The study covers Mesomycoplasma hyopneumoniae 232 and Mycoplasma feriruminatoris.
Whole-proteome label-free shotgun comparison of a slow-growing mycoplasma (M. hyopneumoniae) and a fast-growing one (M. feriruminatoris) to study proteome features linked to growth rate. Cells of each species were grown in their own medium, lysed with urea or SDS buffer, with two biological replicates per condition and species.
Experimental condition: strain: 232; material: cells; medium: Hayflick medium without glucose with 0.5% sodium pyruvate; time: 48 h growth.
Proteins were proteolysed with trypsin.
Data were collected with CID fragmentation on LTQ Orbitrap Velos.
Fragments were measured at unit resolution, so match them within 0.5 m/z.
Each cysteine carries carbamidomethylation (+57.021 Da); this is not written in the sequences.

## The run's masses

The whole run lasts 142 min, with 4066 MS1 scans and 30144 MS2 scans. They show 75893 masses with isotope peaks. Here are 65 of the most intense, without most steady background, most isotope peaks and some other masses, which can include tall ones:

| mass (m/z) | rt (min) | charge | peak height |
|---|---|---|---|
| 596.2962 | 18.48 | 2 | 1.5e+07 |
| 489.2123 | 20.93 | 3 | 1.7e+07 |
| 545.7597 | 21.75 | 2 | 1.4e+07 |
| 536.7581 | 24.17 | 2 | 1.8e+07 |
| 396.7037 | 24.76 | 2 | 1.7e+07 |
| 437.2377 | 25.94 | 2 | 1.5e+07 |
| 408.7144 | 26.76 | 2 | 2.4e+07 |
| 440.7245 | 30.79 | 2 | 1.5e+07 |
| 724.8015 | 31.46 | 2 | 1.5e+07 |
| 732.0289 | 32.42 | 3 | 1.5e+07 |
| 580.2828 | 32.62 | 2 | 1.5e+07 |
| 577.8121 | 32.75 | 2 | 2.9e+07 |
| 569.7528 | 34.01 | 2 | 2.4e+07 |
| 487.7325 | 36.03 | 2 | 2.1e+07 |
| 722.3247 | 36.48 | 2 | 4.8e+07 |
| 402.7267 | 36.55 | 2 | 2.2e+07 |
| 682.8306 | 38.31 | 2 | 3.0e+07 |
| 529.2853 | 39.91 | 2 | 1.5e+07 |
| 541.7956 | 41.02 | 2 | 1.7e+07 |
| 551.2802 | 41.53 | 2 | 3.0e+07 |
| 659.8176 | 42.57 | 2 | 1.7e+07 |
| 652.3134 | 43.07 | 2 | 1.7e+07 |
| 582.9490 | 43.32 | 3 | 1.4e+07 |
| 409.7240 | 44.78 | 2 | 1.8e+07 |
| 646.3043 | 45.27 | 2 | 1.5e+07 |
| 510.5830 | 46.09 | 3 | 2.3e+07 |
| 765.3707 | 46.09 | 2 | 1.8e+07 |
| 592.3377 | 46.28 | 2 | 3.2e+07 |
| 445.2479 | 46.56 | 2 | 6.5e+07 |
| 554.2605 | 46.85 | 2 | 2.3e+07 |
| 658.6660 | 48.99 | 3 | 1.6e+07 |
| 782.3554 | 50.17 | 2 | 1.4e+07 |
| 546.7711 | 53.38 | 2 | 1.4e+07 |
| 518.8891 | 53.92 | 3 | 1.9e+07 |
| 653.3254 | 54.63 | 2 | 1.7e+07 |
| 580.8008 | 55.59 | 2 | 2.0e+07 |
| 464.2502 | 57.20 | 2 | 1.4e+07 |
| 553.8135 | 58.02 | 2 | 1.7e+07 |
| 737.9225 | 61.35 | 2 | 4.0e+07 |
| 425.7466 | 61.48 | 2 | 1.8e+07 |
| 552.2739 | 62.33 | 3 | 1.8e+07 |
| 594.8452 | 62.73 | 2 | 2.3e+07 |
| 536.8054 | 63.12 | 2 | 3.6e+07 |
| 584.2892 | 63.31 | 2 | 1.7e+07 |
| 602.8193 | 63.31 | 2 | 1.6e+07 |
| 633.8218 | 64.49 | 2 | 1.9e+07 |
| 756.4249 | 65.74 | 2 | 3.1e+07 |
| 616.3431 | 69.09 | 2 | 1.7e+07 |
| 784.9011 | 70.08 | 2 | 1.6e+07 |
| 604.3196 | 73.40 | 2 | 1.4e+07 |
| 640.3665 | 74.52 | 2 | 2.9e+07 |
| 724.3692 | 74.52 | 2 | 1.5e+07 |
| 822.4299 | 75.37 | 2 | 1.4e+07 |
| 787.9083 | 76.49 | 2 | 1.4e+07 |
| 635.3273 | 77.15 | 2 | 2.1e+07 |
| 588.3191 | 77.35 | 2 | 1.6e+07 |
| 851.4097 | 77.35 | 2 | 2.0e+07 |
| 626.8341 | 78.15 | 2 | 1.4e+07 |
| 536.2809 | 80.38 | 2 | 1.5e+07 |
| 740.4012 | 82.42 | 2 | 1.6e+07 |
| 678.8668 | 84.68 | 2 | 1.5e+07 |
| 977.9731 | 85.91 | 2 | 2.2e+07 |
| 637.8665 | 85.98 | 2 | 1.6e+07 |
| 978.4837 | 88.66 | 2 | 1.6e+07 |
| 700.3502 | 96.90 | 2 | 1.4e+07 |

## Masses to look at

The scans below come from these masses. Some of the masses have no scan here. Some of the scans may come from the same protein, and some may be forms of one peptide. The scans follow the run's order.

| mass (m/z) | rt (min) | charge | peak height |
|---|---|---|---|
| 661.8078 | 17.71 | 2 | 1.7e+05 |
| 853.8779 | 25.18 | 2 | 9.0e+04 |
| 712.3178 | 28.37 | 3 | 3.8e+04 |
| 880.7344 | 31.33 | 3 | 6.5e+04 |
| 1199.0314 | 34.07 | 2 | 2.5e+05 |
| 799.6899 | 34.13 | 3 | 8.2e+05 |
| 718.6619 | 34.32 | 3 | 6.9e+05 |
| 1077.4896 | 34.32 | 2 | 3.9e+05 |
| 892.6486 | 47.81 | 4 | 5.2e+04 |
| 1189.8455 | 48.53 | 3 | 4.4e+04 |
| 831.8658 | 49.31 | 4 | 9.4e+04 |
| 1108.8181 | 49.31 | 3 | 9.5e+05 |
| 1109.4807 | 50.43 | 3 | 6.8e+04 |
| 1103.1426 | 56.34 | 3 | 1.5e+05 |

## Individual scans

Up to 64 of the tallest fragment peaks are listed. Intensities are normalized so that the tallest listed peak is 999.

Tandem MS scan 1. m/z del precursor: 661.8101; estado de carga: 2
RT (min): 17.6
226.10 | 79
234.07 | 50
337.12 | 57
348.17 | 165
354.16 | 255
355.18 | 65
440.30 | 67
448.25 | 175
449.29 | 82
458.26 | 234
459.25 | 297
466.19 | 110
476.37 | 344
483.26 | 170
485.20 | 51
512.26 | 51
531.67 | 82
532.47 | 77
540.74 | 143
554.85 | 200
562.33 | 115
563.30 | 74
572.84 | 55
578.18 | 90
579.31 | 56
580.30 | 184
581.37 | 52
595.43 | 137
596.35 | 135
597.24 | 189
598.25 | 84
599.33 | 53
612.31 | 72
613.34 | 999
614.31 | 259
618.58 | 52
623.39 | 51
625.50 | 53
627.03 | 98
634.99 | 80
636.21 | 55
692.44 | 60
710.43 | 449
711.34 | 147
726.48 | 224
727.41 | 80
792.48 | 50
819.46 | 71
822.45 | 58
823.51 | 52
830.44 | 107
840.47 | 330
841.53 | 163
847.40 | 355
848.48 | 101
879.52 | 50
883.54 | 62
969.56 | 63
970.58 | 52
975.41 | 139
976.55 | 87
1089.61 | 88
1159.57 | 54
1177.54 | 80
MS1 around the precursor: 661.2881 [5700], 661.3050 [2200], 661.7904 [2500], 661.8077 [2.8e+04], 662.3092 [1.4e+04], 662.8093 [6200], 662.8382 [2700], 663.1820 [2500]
Fragment annotation: 226.10 (b(2)), 234.07 (y(2)), 337.12 (b(3)-NH3), 348.17 (y(3)), 354.16 (b(3)), 355.18 (b(3) 13C), 458.26 (y(4)-H2O), 459.25 (y(4)-NH3), 466.19 (b(4)-NH3), 476.37 (y(4)), 483.26 (b(4)), 485.20 (y(8)^2), 597.24 (b(5)), 598.25 (b(5) 13C), 613.34 (y(5)), 614.31 (y(5) 13C), 692.44 (b(6)-H2O), 710.43 (b(6)), 711.34 (b(6) 13C), 726.48 (y(6)), 727.41 (y(6) 13C), 819.46 (a(7)), 822.45 (y(7)-H2O), 830.44 (b(7)-NH3), 840.47 (y(7)), 841.53 (y(7) 13C), 847.40 (b(7)), 848.48 (b(7) 13C), 969.56 (y(8)), 975.41 (b(8)), 976.55 (b(8) 13C), 1089.61 (b(9)), 1159.57 (b(10)-NH3)
Putative peptide: [-17.0265]-QNQENIHQNSK (secure, 99%)
From: Small ribosomal subunit protein bS6 (rpsF, Q600Z6, Mesomycoplasma hyopneumoniae)

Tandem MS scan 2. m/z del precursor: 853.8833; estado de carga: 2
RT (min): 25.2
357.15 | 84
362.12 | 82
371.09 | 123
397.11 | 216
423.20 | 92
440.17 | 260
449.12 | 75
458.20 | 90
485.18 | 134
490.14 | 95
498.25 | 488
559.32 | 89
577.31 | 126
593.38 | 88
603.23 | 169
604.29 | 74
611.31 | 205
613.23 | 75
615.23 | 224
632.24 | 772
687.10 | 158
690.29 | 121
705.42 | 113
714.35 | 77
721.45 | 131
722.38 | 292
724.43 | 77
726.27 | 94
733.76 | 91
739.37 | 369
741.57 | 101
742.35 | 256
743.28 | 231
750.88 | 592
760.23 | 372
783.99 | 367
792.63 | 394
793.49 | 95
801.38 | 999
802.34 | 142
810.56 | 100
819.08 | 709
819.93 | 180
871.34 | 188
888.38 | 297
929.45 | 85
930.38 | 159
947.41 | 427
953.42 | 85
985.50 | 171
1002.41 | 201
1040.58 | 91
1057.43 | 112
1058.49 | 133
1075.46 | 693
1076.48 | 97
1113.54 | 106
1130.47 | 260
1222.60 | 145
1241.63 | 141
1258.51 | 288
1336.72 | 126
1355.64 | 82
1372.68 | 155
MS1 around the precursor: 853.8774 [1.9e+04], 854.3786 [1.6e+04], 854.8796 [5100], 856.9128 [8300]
Fragment annotation: 371.09 (b(3)), 449.12 (y(4)), 485.18 (b(4)), 577.31 (y(5)), 615.23 (b(5)-NH3), 632.24 (b(5)), 705.42 (y(6)), 742.35 (b(6)-H2O), 760.23 (b(6)), 871.34 (b(7)-NH3), 888.38 (b(7)), 930.38 (y(8)-NH3), 947.41 (y(8)), 1002.41 (b(8)), 1057.43 (y(9)-H2O), 1075.46 (y(9)), 1076.48 (y(9) 13C), 1130.47 (b(9)), 1222.60 (y(10)), 1258.51 (b(10)), 1355.64 (b(11)-NH3), 1372.68 (b(11))
Putative peptide: NQQNFQQNQQNQTS (probable, 90%)
From: Small ribosomal subunit protein bS6 (rpsF, Q600Z6, Mesomycoplasma hyopneumoniae)

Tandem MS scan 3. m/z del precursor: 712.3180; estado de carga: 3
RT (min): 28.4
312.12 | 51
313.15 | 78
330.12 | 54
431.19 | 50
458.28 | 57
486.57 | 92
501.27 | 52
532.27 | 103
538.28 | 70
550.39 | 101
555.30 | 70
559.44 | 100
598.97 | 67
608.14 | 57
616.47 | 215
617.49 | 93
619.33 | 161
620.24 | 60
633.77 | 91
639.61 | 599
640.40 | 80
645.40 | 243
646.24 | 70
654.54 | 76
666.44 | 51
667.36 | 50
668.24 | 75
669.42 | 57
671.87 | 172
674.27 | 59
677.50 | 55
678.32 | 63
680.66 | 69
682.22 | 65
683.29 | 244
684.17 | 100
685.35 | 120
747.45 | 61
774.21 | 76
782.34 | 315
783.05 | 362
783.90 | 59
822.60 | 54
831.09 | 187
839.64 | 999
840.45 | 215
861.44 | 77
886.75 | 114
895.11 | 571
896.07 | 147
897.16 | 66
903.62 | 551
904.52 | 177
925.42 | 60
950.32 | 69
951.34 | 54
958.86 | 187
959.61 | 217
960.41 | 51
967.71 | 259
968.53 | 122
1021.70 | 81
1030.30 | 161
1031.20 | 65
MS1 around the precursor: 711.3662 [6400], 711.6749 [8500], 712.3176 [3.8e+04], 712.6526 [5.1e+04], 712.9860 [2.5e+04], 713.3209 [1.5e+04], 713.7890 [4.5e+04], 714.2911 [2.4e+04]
Fragment annotation: 313.15 (b(3)-NH3), 330.12 (b(3)), 532.27 (y(4)), 550.39 (y(9)-H2O^2), 555.30 (b(5)-NH3), 559.44 (y(9)^2), 616.47 (y(10)^2), 619.33 (y(5)), 620.24 (y(5) 13C), 645.40 (y(16)^3), 747.45 (y(6)), 782.34 (y(13)^2), 839.64 (y(14)^2), 861.44 (y(7)), 903.62 (y(15)^2), 967.71 (y(16)^2)
Putative peptide: SNQQNFGQNQQNQSGYHR (secure, 99%)
From: Small ribosomal subunit protein bS6 (rpsF, Q600Z6, Mesomycoplasma hyopneumoniae)

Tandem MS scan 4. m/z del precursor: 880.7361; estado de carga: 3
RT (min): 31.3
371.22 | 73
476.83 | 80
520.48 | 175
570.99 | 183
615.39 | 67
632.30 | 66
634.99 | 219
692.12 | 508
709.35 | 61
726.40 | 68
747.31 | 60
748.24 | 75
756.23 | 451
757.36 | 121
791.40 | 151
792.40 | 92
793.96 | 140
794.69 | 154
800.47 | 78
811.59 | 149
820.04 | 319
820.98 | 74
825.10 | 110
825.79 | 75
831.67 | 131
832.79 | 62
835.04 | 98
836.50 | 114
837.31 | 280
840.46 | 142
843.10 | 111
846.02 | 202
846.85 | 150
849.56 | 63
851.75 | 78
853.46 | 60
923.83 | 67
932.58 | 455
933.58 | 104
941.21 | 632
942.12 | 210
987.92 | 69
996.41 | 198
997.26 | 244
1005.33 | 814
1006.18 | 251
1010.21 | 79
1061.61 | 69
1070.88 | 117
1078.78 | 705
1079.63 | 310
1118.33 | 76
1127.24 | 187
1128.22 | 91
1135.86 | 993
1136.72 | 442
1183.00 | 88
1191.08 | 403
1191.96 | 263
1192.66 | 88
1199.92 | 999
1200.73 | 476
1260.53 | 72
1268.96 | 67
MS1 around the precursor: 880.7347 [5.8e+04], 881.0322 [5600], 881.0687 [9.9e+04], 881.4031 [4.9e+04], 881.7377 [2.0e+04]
Fragment annotation: 371.22 (b(3)), 476.83 (y(7)^2), 520.48 (y(8)^2), 570.99 (y(9)^2), 615.39 (b(5)-NH3), 632.30 (b(5)), 634.99 (y(10)^2), 692.12 (y(11)^2), 756.23 (y(12)^2), 820.04 (y(13)^2), 843.10 (y(20)^3), 941.21 (y(15)^2), 1005.33 (y(16)^2), 1078.78 (y(17)^2), 1135.86 (y(18)^2), 1199.92 (y(19)^2)
Putative peptide: NQQNFQQNQQNQTSQYRENSR (secure, 99%)
From: Small ribosomal subunit protein bS6 (rpsF, Q600Z6, Mesomycoplasma hyopneumoniae)

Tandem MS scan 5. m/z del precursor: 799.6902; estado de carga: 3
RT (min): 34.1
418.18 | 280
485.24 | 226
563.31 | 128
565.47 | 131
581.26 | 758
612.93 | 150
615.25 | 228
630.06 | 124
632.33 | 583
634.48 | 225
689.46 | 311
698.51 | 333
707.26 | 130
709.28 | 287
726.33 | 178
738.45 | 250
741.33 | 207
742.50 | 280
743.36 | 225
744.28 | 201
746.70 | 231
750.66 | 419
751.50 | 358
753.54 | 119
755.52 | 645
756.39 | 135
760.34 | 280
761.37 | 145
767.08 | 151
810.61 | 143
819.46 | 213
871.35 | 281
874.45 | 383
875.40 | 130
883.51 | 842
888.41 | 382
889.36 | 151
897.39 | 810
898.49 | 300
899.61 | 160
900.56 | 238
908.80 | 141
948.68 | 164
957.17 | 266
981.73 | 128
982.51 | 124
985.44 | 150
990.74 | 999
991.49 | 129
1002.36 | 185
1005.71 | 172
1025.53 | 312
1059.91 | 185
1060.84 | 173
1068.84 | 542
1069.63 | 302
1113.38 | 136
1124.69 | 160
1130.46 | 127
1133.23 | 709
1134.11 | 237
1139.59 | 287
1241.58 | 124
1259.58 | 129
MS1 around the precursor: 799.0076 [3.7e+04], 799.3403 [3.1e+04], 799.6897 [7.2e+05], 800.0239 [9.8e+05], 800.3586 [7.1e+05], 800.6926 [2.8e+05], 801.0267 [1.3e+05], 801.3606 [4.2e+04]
Compared with scan 4, the neutral mass is about 243.14 Da lighter. The peaks in common include that scan's b(5). Moved by the same mass, divided by the ion's charge: scan 4's y(12)^2 to 634.48 (y(10)^2 here), y(13)^2 to 698.51 (y(11)^2 here), y(15)^2 to 819.46 (y(13)^2 here), y(16)^2 to 883.51 (y(14)^2 here), y(17)^2 to 957.17 (y(15)^2 here).
Fragment annotation: 418.18 (y(3)), 485.24 (b(4)), 563.31 (y(4)-H2O), 581.26 (y(4)), 615.25 (b(5)-NH3), 630.06 (b(10)^2), 632.33 (b(5)), 634.48 (y(10)^2), 698.51 (y(11)^2), 709.28 (y(5)), 750.66 (b(12)^2), 755.52 (y(12)^2), 760.34 (b(6)), 761.37 (b(6) 13C), 819.46 (y(13)^2), 871.35 (b(7)-NH3), 883.51 (y(14)^2), 888.41 (b(7)), 889.36 (b(7) 13C), 897.39 (y(7)), 898.49 (y(7) 13C), 957.17 (y(15)^2), 985.44 (b(8)-NH3), 990.74 (b(16)^2), 1002.36 (b(8)), 1025.53 (y(8)), 1068.84 (b(17)^2), 1130.46 (b(9)), 1133.23 (b(18)^2), 1139.59 (y(9))
Putative peptide: NQQNFQQNQQNQTSQYREN (secure, 99%)
From: Small ribosomal subunit protein bS6 (rpsF, Q600Z6, Mesomycoplasma hyopneumoniae)

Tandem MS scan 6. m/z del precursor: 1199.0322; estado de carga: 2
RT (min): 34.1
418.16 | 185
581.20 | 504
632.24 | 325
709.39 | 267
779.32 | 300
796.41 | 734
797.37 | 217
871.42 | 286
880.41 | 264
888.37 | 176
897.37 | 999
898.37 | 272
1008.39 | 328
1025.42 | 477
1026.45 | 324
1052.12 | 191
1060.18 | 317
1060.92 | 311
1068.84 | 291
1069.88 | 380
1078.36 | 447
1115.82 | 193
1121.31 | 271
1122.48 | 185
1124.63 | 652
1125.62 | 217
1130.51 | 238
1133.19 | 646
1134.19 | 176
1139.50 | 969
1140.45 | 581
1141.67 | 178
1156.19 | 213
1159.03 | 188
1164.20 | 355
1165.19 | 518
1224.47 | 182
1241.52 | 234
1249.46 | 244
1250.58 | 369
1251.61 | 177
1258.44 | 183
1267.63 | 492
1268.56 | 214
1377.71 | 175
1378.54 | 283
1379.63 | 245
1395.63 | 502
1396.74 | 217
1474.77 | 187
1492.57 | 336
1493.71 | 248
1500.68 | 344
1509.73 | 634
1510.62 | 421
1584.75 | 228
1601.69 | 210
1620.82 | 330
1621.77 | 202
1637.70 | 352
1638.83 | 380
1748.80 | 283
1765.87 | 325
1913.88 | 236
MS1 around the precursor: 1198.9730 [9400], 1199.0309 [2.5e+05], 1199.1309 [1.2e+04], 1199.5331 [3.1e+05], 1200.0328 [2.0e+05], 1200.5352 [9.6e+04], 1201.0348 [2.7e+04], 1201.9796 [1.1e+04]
The same neutral mass as scan 5, at another charge and at about the same time. Shared peaks include scan 5's b(7), b(9), y(3), y(4), y(5), y(7), y(8) and y(9).
Fragment annotation: 418.16 (y(3)), 581.20 (y(4)), 632.24 (b(5)), 709.39 (y(5)), 779.32 (y(6)-NH3), 796.41 (y(6)), 797.37 (y(6) 13C), 871.42 (b(7)-NH3), 880.41 (y(7)-NH3), 888.37 (b(7)), 897.37 (y(7)), 898.37 (y(7) 13C), 1008.39 (y(8)-NH3), 1025.42 (y(8)), 1026.45 (y(8) 13C), 1078.36 (y(17)^2), 1130.51 (b(9)), 1133.19 (b(18)^2 or y(18)-H2O^2), 1139.50 (y(9)), 1140.45 (y(9) 13C), 1241.52 (b(10)-NH3), 1249.46 (y(10)-H2O), 1258.44 (b(10)), 1267.63 (y(10)), 1268.56 (y(10) 13C), 1377.71 (y(11)-H2O), 1378.54 (y(11)-NH3), 1379.63 (y(11)-NH3 13C), 1395.63 (y(11)), 1396.74 (y(11) 13C), 1500.68 (b(12)), 1509.73 (y(12)), 1510.62 (y(12) 13C), 1584.75 (b(13)-NH3), 1601.69 (b(13)), 1637.70 (y(13)), 1638.83 (y(13) 13C), 1748.80 (y(14)-NH3), 1765.87 (y(14))
Putative peptide: NQQNFQQNQQNQTSQYREN (secure, 99%)
From: Small ribosomal subunit protein bS6 (rpsF, Q600Z6, Mesomycoplasma hyopneumoniae)

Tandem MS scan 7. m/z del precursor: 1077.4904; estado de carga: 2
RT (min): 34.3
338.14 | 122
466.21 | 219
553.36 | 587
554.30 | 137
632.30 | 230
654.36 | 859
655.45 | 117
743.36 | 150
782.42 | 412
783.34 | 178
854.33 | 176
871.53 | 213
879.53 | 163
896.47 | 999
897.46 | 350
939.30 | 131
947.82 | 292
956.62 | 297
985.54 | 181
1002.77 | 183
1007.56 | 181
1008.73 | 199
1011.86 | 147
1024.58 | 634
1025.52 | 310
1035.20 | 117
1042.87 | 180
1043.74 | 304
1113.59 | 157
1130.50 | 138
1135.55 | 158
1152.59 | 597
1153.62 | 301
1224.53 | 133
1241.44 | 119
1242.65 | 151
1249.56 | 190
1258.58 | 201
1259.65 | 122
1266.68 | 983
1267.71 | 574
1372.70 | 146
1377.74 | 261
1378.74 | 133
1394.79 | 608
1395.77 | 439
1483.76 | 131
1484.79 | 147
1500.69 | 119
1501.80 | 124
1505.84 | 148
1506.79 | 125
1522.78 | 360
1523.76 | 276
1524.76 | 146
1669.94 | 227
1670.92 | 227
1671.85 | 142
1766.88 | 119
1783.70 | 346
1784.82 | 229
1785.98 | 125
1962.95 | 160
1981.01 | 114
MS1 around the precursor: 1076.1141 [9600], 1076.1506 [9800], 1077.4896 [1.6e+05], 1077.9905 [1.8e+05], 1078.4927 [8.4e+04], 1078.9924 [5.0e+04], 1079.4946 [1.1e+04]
Relative to scan 5, the neutral mass is about 243.08 Da lighter. The peaks in common include that scan's b(5) and b(9). Shifted by that mass: that scan's y(4) to 338.14 (y(2) here), y(5) to 466.21 (y(3) here), y(7) to 654.36 (y(5) here), y(8) to 782.42 (y(6) here), y(9) to 896.47 (y(7) here).
Fragment annotation: 338.14 (y(2)), 466.21 (y(3)), 553.36 (y(4)), 554.30 (y(4) 13C), 632.30 (b(5)), 654.36 (y(5)), 655.45 (y(5) 13C), 743.36 (b(6)-NH3), 782.42 (y(6)), 783.34 (y(6) 13C), 871.53 (b(7)-NH3), 879.53 (y(7)-NH3), 896.47 (y(7)), 897.46 (y(7) 13C), 956.62 (y(15)^2), 985.54 (b(8)-NH3), 1007.56 (y(8)-NH3), 1024.58 (y(8)), 1025.52 (y(8) 13C), 1113.59 (b(9)-NH3), 1130.50 (b(9)), 1135.55 (y(9)-NH3), 1152.59 (y(9)), 1153.62 (y(9) 13C), 1249.56 (y(10)-NH3), 1258.58 (b(10)), 1259.65 (b(10) 13C), 1266.68 (y(10)), 1267.71 (y(10) 13C), 1372.70 (b(11)), 1377.74 (y(11)-NH3), 1378.74 (y(11)-NH3 13C), 1394.79 (y(11)), 1395.77 (y(11) 13C), 1483.76 (b(12)-NH3), 1484.79 (b(12)-NH3 13C), 1500.69 (b(12)), 1501.80 (b(12) 13C), 1522.78 (y(12)), 1523.76 (y(12) 13C), 1669.94 (y(13)), 1670.92 (y(13) 13C), 1766.88 (y(14)-NH3), 1783.70 (y(14)), 1784.82 (y(14) 13C), 1962.95 (b(16)-NH3)
Putative peptide: NQQNFQQNQQNQTSQYR (secure, 99%)
From: Small ribosomal subunit protein bS6 (rpsF, Q600Z6, Mesomycoplasma hyopneumoniae)

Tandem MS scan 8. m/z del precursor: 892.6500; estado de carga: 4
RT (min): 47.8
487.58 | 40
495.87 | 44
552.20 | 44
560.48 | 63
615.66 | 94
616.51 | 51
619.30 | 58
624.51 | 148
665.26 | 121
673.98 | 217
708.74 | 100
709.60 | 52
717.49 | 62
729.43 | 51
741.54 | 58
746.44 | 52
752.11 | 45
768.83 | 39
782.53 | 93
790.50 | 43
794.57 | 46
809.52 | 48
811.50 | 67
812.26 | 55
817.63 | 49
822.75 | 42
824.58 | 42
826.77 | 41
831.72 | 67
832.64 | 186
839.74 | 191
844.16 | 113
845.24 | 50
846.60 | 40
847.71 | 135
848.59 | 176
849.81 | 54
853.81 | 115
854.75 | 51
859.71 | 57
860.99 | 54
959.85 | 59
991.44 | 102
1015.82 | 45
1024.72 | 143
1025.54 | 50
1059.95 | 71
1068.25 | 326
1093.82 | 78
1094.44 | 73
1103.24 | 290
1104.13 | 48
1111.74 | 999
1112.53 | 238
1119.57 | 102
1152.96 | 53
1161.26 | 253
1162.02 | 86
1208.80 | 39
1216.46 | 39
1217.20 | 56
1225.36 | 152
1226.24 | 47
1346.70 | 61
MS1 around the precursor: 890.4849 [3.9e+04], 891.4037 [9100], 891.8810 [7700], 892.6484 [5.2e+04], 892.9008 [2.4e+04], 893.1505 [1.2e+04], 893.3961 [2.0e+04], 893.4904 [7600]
Relative to scan 3, the neutral mass is about 1432.64 Da heavier. Shared peaks include that scan's y(5), y(13)^2 and y(14)^2.
Fragment annotation: 619.30 (y(5)), 624.51 (b(10)^2), 673.98 (b(11)^2), 782.53 (y(13)^2), 839.74 (y(14)^2), 991.44 (b(8)), 1024.72 (y(17)^2), 1068.25 (y(18)^2), 1111.74 (y(19)^2), 1119.57 (b(9)), 1161.26 (y(20)^2 or y(29)^3), 1225.36 (y(21)^2), 1346.70 (b(11))
Putative peptide: SRQNQDDFQQVSSNQQNFGQNQQNQSGYHR (secure, 99%)
From: Small ribosomal subunit protein bS6 (rpsF, Q600Z6, Mesomycoplasma hyopneumoniae)

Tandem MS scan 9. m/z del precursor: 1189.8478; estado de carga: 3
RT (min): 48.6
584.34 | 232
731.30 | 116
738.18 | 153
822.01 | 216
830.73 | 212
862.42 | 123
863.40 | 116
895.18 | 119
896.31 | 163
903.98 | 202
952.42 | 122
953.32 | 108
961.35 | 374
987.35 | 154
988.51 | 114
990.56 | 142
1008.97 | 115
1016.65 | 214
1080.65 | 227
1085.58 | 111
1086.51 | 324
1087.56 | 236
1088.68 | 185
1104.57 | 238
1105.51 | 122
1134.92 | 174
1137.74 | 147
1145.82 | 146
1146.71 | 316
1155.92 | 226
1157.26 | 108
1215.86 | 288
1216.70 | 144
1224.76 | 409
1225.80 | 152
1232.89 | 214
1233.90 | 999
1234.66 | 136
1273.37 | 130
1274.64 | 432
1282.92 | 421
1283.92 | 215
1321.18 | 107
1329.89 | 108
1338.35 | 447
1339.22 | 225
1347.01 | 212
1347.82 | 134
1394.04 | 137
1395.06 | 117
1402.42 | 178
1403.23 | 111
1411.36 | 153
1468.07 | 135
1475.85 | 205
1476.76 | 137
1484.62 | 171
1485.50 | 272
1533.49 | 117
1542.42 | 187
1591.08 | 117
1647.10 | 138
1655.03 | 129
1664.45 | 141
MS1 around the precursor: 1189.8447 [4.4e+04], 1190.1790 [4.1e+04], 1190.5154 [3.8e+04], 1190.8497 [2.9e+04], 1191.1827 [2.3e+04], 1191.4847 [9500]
Fragment annotation: 731.30 (b(6)-NH3), 862.42 (y(7)), 903.98 (y(15)^2), 961.35 (y(16)^2), 987.35 (b(8)-NH3), 988.51 (b(8)-NH3 13C), 990.56 (y(8)), 1086.51 (b(9)-NH3 or y(9)-H2O), 1104.57 (y(9) or b(19)^2), 1232.89 (y(21)^2 or b(21)^2), 1282.92 (y(22)^2), 1347.01 (y(23)^2), 1484.62 (y(25)^2)
Putative peptide: QNQDDFQQVSSNQQNFGQNQQNQSGYHREN (probable, 90%)
From: Small ribosomal subunit protein bS6 (rpsF, Q600Z6, Mesomycoplasma hyopneumoniae)

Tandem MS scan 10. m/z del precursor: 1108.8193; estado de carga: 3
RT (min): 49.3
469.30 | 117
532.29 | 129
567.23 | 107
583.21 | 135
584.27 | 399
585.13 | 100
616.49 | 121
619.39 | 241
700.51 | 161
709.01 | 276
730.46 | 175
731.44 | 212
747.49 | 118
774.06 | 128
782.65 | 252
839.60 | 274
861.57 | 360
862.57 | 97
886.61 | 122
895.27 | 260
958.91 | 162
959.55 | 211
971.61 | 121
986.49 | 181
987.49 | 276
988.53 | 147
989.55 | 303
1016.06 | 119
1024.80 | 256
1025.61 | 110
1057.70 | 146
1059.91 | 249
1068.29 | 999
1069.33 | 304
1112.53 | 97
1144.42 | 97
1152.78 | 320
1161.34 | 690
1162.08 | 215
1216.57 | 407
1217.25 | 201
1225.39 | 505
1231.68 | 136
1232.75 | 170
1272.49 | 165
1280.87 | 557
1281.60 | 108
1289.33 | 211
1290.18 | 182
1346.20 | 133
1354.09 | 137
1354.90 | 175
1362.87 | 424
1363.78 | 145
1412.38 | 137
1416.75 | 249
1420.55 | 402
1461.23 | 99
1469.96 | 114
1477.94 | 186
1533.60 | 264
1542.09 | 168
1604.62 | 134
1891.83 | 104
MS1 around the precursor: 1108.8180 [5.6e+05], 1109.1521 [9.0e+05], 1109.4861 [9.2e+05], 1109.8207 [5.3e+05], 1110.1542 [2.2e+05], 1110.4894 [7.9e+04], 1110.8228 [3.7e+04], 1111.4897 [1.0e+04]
Against scan 9, the neutral mass is about 243.09 Da lighter. Moved by the same mass, divided by the ion's charge: that scan's y(7) to 619.39 (y(5) here), y(8) to 747.49 (y(6) here), y(15)^2 to 782.65 (y(13)^2 here), y(16)^2 to 839.60 (y(14)^2 here), y(22)^2 to 1161.34 (y(20)^2 here).
Fragment annotation: 469.30 (b(4)-NH3), 532.29 (y(4)), 583.21 (b(5)-H2O), 584.27 (b(5)-NH3), 585.13 (b(5)-NH3 13C), 616.49 (y(10)^2), 619.39 (y(5)), 709.01 (y(12)^2), 730.46 (y(6)-NH3 or b(6)-H2O), 731.44 (b(6)-NH3), 747.49 (y(6)), 782.65 (y(13)^2), 839.60 (y(14)^2), 861.57 (y(7)), 862.57 (y(7) 13C), 971.61 (y(8)-H2O), 986.49 (b(8)-H2O), 987.49 (b(8)-NH3), 988.53 (b(8)-NH3 13C), 989.55 (y(8)), 1024.80 (y(17)^2), 1068.29 (y(18)^2), 1161.34 (y(20)^2), 1225.39 (y(21)^2), 1231.68 (y(10)), 1232.75 (b(21)^2), 1280.87 (b(22)-H2O^2), 1289.33 (y(22)^2), 1362.87 (y(23)^2), 1416.75 (y(12)), 1420.55 (y(24)^2), 1477.94 (y(25)^2), 1542.09 (y(26)^2)
Putative peptide: QNQDDFQQVSSNQQNFGQNQQNQSGYHR (secure, 99%)
From: Small ribosomal subunit protein bS6 (rpsF, Q600Z6, Mesomycoplasma hyopneumoniae)

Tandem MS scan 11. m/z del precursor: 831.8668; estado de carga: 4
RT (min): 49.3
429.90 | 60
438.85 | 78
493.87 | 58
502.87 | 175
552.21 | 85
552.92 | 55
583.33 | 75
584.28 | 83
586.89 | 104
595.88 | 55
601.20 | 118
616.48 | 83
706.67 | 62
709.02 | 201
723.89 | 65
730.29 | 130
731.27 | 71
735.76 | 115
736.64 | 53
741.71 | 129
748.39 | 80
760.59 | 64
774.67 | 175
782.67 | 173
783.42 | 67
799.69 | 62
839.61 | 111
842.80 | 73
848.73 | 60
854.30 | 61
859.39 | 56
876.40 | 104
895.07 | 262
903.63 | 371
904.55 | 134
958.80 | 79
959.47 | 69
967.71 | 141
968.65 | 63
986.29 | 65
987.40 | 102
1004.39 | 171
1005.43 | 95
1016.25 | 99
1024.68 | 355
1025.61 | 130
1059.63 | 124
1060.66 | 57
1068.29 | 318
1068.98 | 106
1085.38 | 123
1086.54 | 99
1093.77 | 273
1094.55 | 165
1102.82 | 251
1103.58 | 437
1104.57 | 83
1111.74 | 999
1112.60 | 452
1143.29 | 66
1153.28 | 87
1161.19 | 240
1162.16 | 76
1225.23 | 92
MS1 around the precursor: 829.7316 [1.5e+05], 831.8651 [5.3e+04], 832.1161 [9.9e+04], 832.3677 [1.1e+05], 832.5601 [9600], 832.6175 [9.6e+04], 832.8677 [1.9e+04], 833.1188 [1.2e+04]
The same neutral mass as scan 10, at another charge and at about the same time. The peaks in common include scan 10's y(10)^2, y(12)^2, y(14)^2, y(17)^2, y(18)^2, y(20)^2 and y(21)^2.
Fragment annotation: 583.33 (b(5)-H2O), 601.20 (b(5)), 616.48 (y(10)^2), 709.02 (y(12)^2), 730.29 (b(6)-H2O or y(6)-NH3), 741.71 (y(19)^3), 748.39 (b(6)), 774.67 (y(20)^3), 839.61 (y(14)^2), 859.39 (b(7)-NH3), 876.40 (b(7)), 903.63 (y(15)^2), 967.71 (y(16)^2), 986.29 (b(8)-H2O), 987.40 (b(8)-NH3), 1004.39 (b(8)), 1005.43 (b(8) 13C), 1024.68 (y(17)^2), 1068.29 (y(18)^2), 1085.38 (b(9)-H2O), 1086.54 (b(9)-H2O 13C), 1103.58 (b(9)), 1111.74 (y(19)^2), 1161.19 (y(20)^2), 1225.23 (y(21)^2)
Putative peptide: QNQDDFQQVSSNQQNFGQNQQNQSGYHR (probable, 90%)
From: Small ribosomal subunit protein bS6 (rpsF, Q600Z6, Mesomycoplasma hyopneumoniae)

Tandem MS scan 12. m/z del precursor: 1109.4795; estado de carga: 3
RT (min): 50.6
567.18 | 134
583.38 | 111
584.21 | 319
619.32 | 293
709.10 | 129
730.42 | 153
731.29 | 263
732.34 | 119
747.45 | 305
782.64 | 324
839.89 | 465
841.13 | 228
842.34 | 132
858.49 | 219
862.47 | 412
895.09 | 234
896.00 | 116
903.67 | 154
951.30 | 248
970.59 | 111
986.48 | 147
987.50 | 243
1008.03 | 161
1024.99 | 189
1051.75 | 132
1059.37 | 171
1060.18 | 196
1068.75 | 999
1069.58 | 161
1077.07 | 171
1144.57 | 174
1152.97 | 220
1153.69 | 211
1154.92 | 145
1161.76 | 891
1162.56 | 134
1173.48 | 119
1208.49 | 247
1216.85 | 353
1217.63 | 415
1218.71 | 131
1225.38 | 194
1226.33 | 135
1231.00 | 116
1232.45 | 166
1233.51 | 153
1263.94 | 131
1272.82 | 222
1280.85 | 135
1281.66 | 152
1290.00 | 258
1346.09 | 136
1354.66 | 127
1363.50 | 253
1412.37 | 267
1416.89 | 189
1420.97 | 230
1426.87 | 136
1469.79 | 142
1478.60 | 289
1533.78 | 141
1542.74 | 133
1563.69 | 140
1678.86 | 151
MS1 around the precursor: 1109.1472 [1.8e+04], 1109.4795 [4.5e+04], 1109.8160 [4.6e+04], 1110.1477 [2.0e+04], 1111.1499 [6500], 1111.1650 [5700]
Fragment annotation: 584.21 (b(5)-NH3), 619.32 (y(5)), 730.42 (y(6)-NH3 or b(6)-H2O), 731.29 (b(6)-NH3), 732.34 (b(6)-NH3 13C), 747.45 (y(6)), 839.89 (y(14)^2), 858.49 (b(7)-H2O), 862.47 (y(7)), 986.48 (b(8)-H2O or y(25)^3), 987.50 (b(8)-NH3), 1068.75 (y(18)^2), 1161.76 (y(20)^2), 1173.48 (b(10)-NH3), 1232.45 (y(10)), 1233.51 (y(10) 13C), 1354.66 (b(23)^2 or y(23)-H2O^2), 1426.87 (b(25)^2), 1478.60 (y(25)^2), 1542.74 (y(26)^2), 1678.86 (y(14))
Putative peptide: QNQDDFQQVSSN[+0.9840]QQNFGQNQQN[+0.9840]QSGYHR (outside chance, 20%); QNQDDFQQVSSNQ[+0.9840]QNFGQNQQN[+0.9840]QSGYHR (outside chance, 10%); QNQDDFQ[+0.9840]QVSSNQQNFGQNQQN[+0.9840]QSGYHR (outside chance, 5%); QNQDDFQQ[+0.9840]VSSNQQNFGQNQQN[+0.9840]QSGYHR (outside chance, 5%)
From: Small ribosomal subunit protein bS6 (rpsF, Q600Z6, Mesomycoplasma hyopneumoniae), if the peptide is right

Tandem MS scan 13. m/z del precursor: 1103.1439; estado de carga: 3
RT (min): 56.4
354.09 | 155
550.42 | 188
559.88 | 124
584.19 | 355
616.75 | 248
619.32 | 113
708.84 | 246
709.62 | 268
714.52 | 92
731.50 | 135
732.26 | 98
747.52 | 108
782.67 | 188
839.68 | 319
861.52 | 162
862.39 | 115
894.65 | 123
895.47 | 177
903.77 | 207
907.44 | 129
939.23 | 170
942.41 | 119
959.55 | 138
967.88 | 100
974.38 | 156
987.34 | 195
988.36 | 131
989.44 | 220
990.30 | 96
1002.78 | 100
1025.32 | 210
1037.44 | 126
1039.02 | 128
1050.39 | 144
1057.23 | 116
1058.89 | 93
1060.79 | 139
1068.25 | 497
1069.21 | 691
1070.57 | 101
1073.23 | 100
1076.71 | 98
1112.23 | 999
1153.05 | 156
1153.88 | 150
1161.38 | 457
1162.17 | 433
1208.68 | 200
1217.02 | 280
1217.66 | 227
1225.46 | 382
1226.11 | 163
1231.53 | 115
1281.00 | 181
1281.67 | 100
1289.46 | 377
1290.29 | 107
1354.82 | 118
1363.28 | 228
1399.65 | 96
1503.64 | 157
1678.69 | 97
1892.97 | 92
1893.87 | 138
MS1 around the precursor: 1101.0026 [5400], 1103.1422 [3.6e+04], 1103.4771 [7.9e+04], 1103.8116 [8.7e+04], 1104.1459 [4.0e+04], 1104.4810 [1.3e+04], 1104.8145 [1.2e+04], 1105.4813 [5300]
Against scan 10, the neutral mass is about 17.03 Da lighter. The peaks in common include that scan's y(10), y(12)^2, y(13)^2, y(14)^2, y(18)^2, y(20)^2, y(21)^2 and y(22)^2.
Fragment annotation: 354.09 (b(3)), 584.19 (b(5)), 619.32 (y(5)), 708.84 (y(12)^2), 747.52 (y(6)), 782.67 (y(13)^2), 839.68 (y(14)^2), 861.52 (y(7)), 862.39 (y(7) 13C), 903.77 (y(15)^2), 967.88 (y(16)^2), 987.34 (b(8)), 988.36 (b(8) 13C), 989.44 (y(8)), 990.30 (y(8) 13C), 1039.02 (b(18)^2), 1068.25 (y(18)^2), 1161.38 (y(20)^2), 1225.46 (y(21)^2), 1231.53 (y(10)), 1281.00 (b(22)^2), 1289.46 (y(22)^2), 1399.65 (y(12)-NH3)
Putative peptide: [-17.0265]-QNQDDFQQVSSNQQNFGQNQQNQSGYHR (secure, 99%)
From: Small ribosomal subunit protein bS6 (rpsF, Q600Z6, Mesomycoplasma hyopneumoniae)

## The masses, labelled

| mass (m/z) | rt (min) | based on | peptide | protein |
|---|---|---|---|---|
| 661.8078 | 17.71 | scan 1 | [-17.0265]-QNQENIHQNSK | rpsF |
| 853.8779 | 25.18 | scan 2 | NQQNFQQNQQNQTS | rpsF |
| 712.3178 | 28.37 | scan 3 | SNQQNFGQNQQNQSGYHR | rpsF |
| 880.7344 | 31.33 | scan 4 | NQQNFQQNQQNQTSQYRENSR | rpsF |
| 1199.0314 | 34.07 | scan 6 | NQQNFQQNQQNQTSQYREN | rpsF |
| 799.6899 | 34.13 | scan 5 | NQQNFQQNQQNQTSQYREN | rpsF |
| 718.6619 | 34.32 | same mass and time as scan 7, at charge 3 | NQQNFQQNQQNQTSQYR | rpsF |
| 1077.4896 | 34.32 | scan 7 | NQQNFQQNQQNQTSQYR | rpsF |
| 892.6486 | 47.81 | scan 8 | SRQNQDDFQQVSSNQQNFGQNQQNQSGYHR | rpsF |
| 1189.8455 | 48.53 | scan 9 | QNQDDFQQVSSNQQNFGQNQQNQSGYHREN | rpsF |
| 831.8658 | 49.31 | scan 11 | QNQDDFQQVSSNQQNFGQNQQNQSGYHR | rpsF |
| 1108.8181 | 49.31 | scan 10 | QNQDDFQQVSSNQQNFGQNQQNQSGYHR | rpsF |
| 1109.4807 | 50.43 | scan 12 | QNQDDFQQVSSN[+0.9840]QQNFGQNQQN[+0.9840]QSGYHR (only a guess) | rpsF, if the peptide is right |
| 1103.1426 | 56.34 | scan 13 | [-17.0265]-QNQDDFQQVSSNQQNFGQNQQNQSGYHR | rpsF |

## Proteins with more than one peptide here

- Scans 1, 2, 3, 4, 5, 6, 7, 8, 9, 10, 11 and 13: 9 peptides of Small ribosomal subunit protein bS6 (rpsF, Q600Z6, Mesomycoplasma hyopneumoniae). These scans cover residues 137-187 and 190-200 of its 241 residues. Scan 12 may belong here too.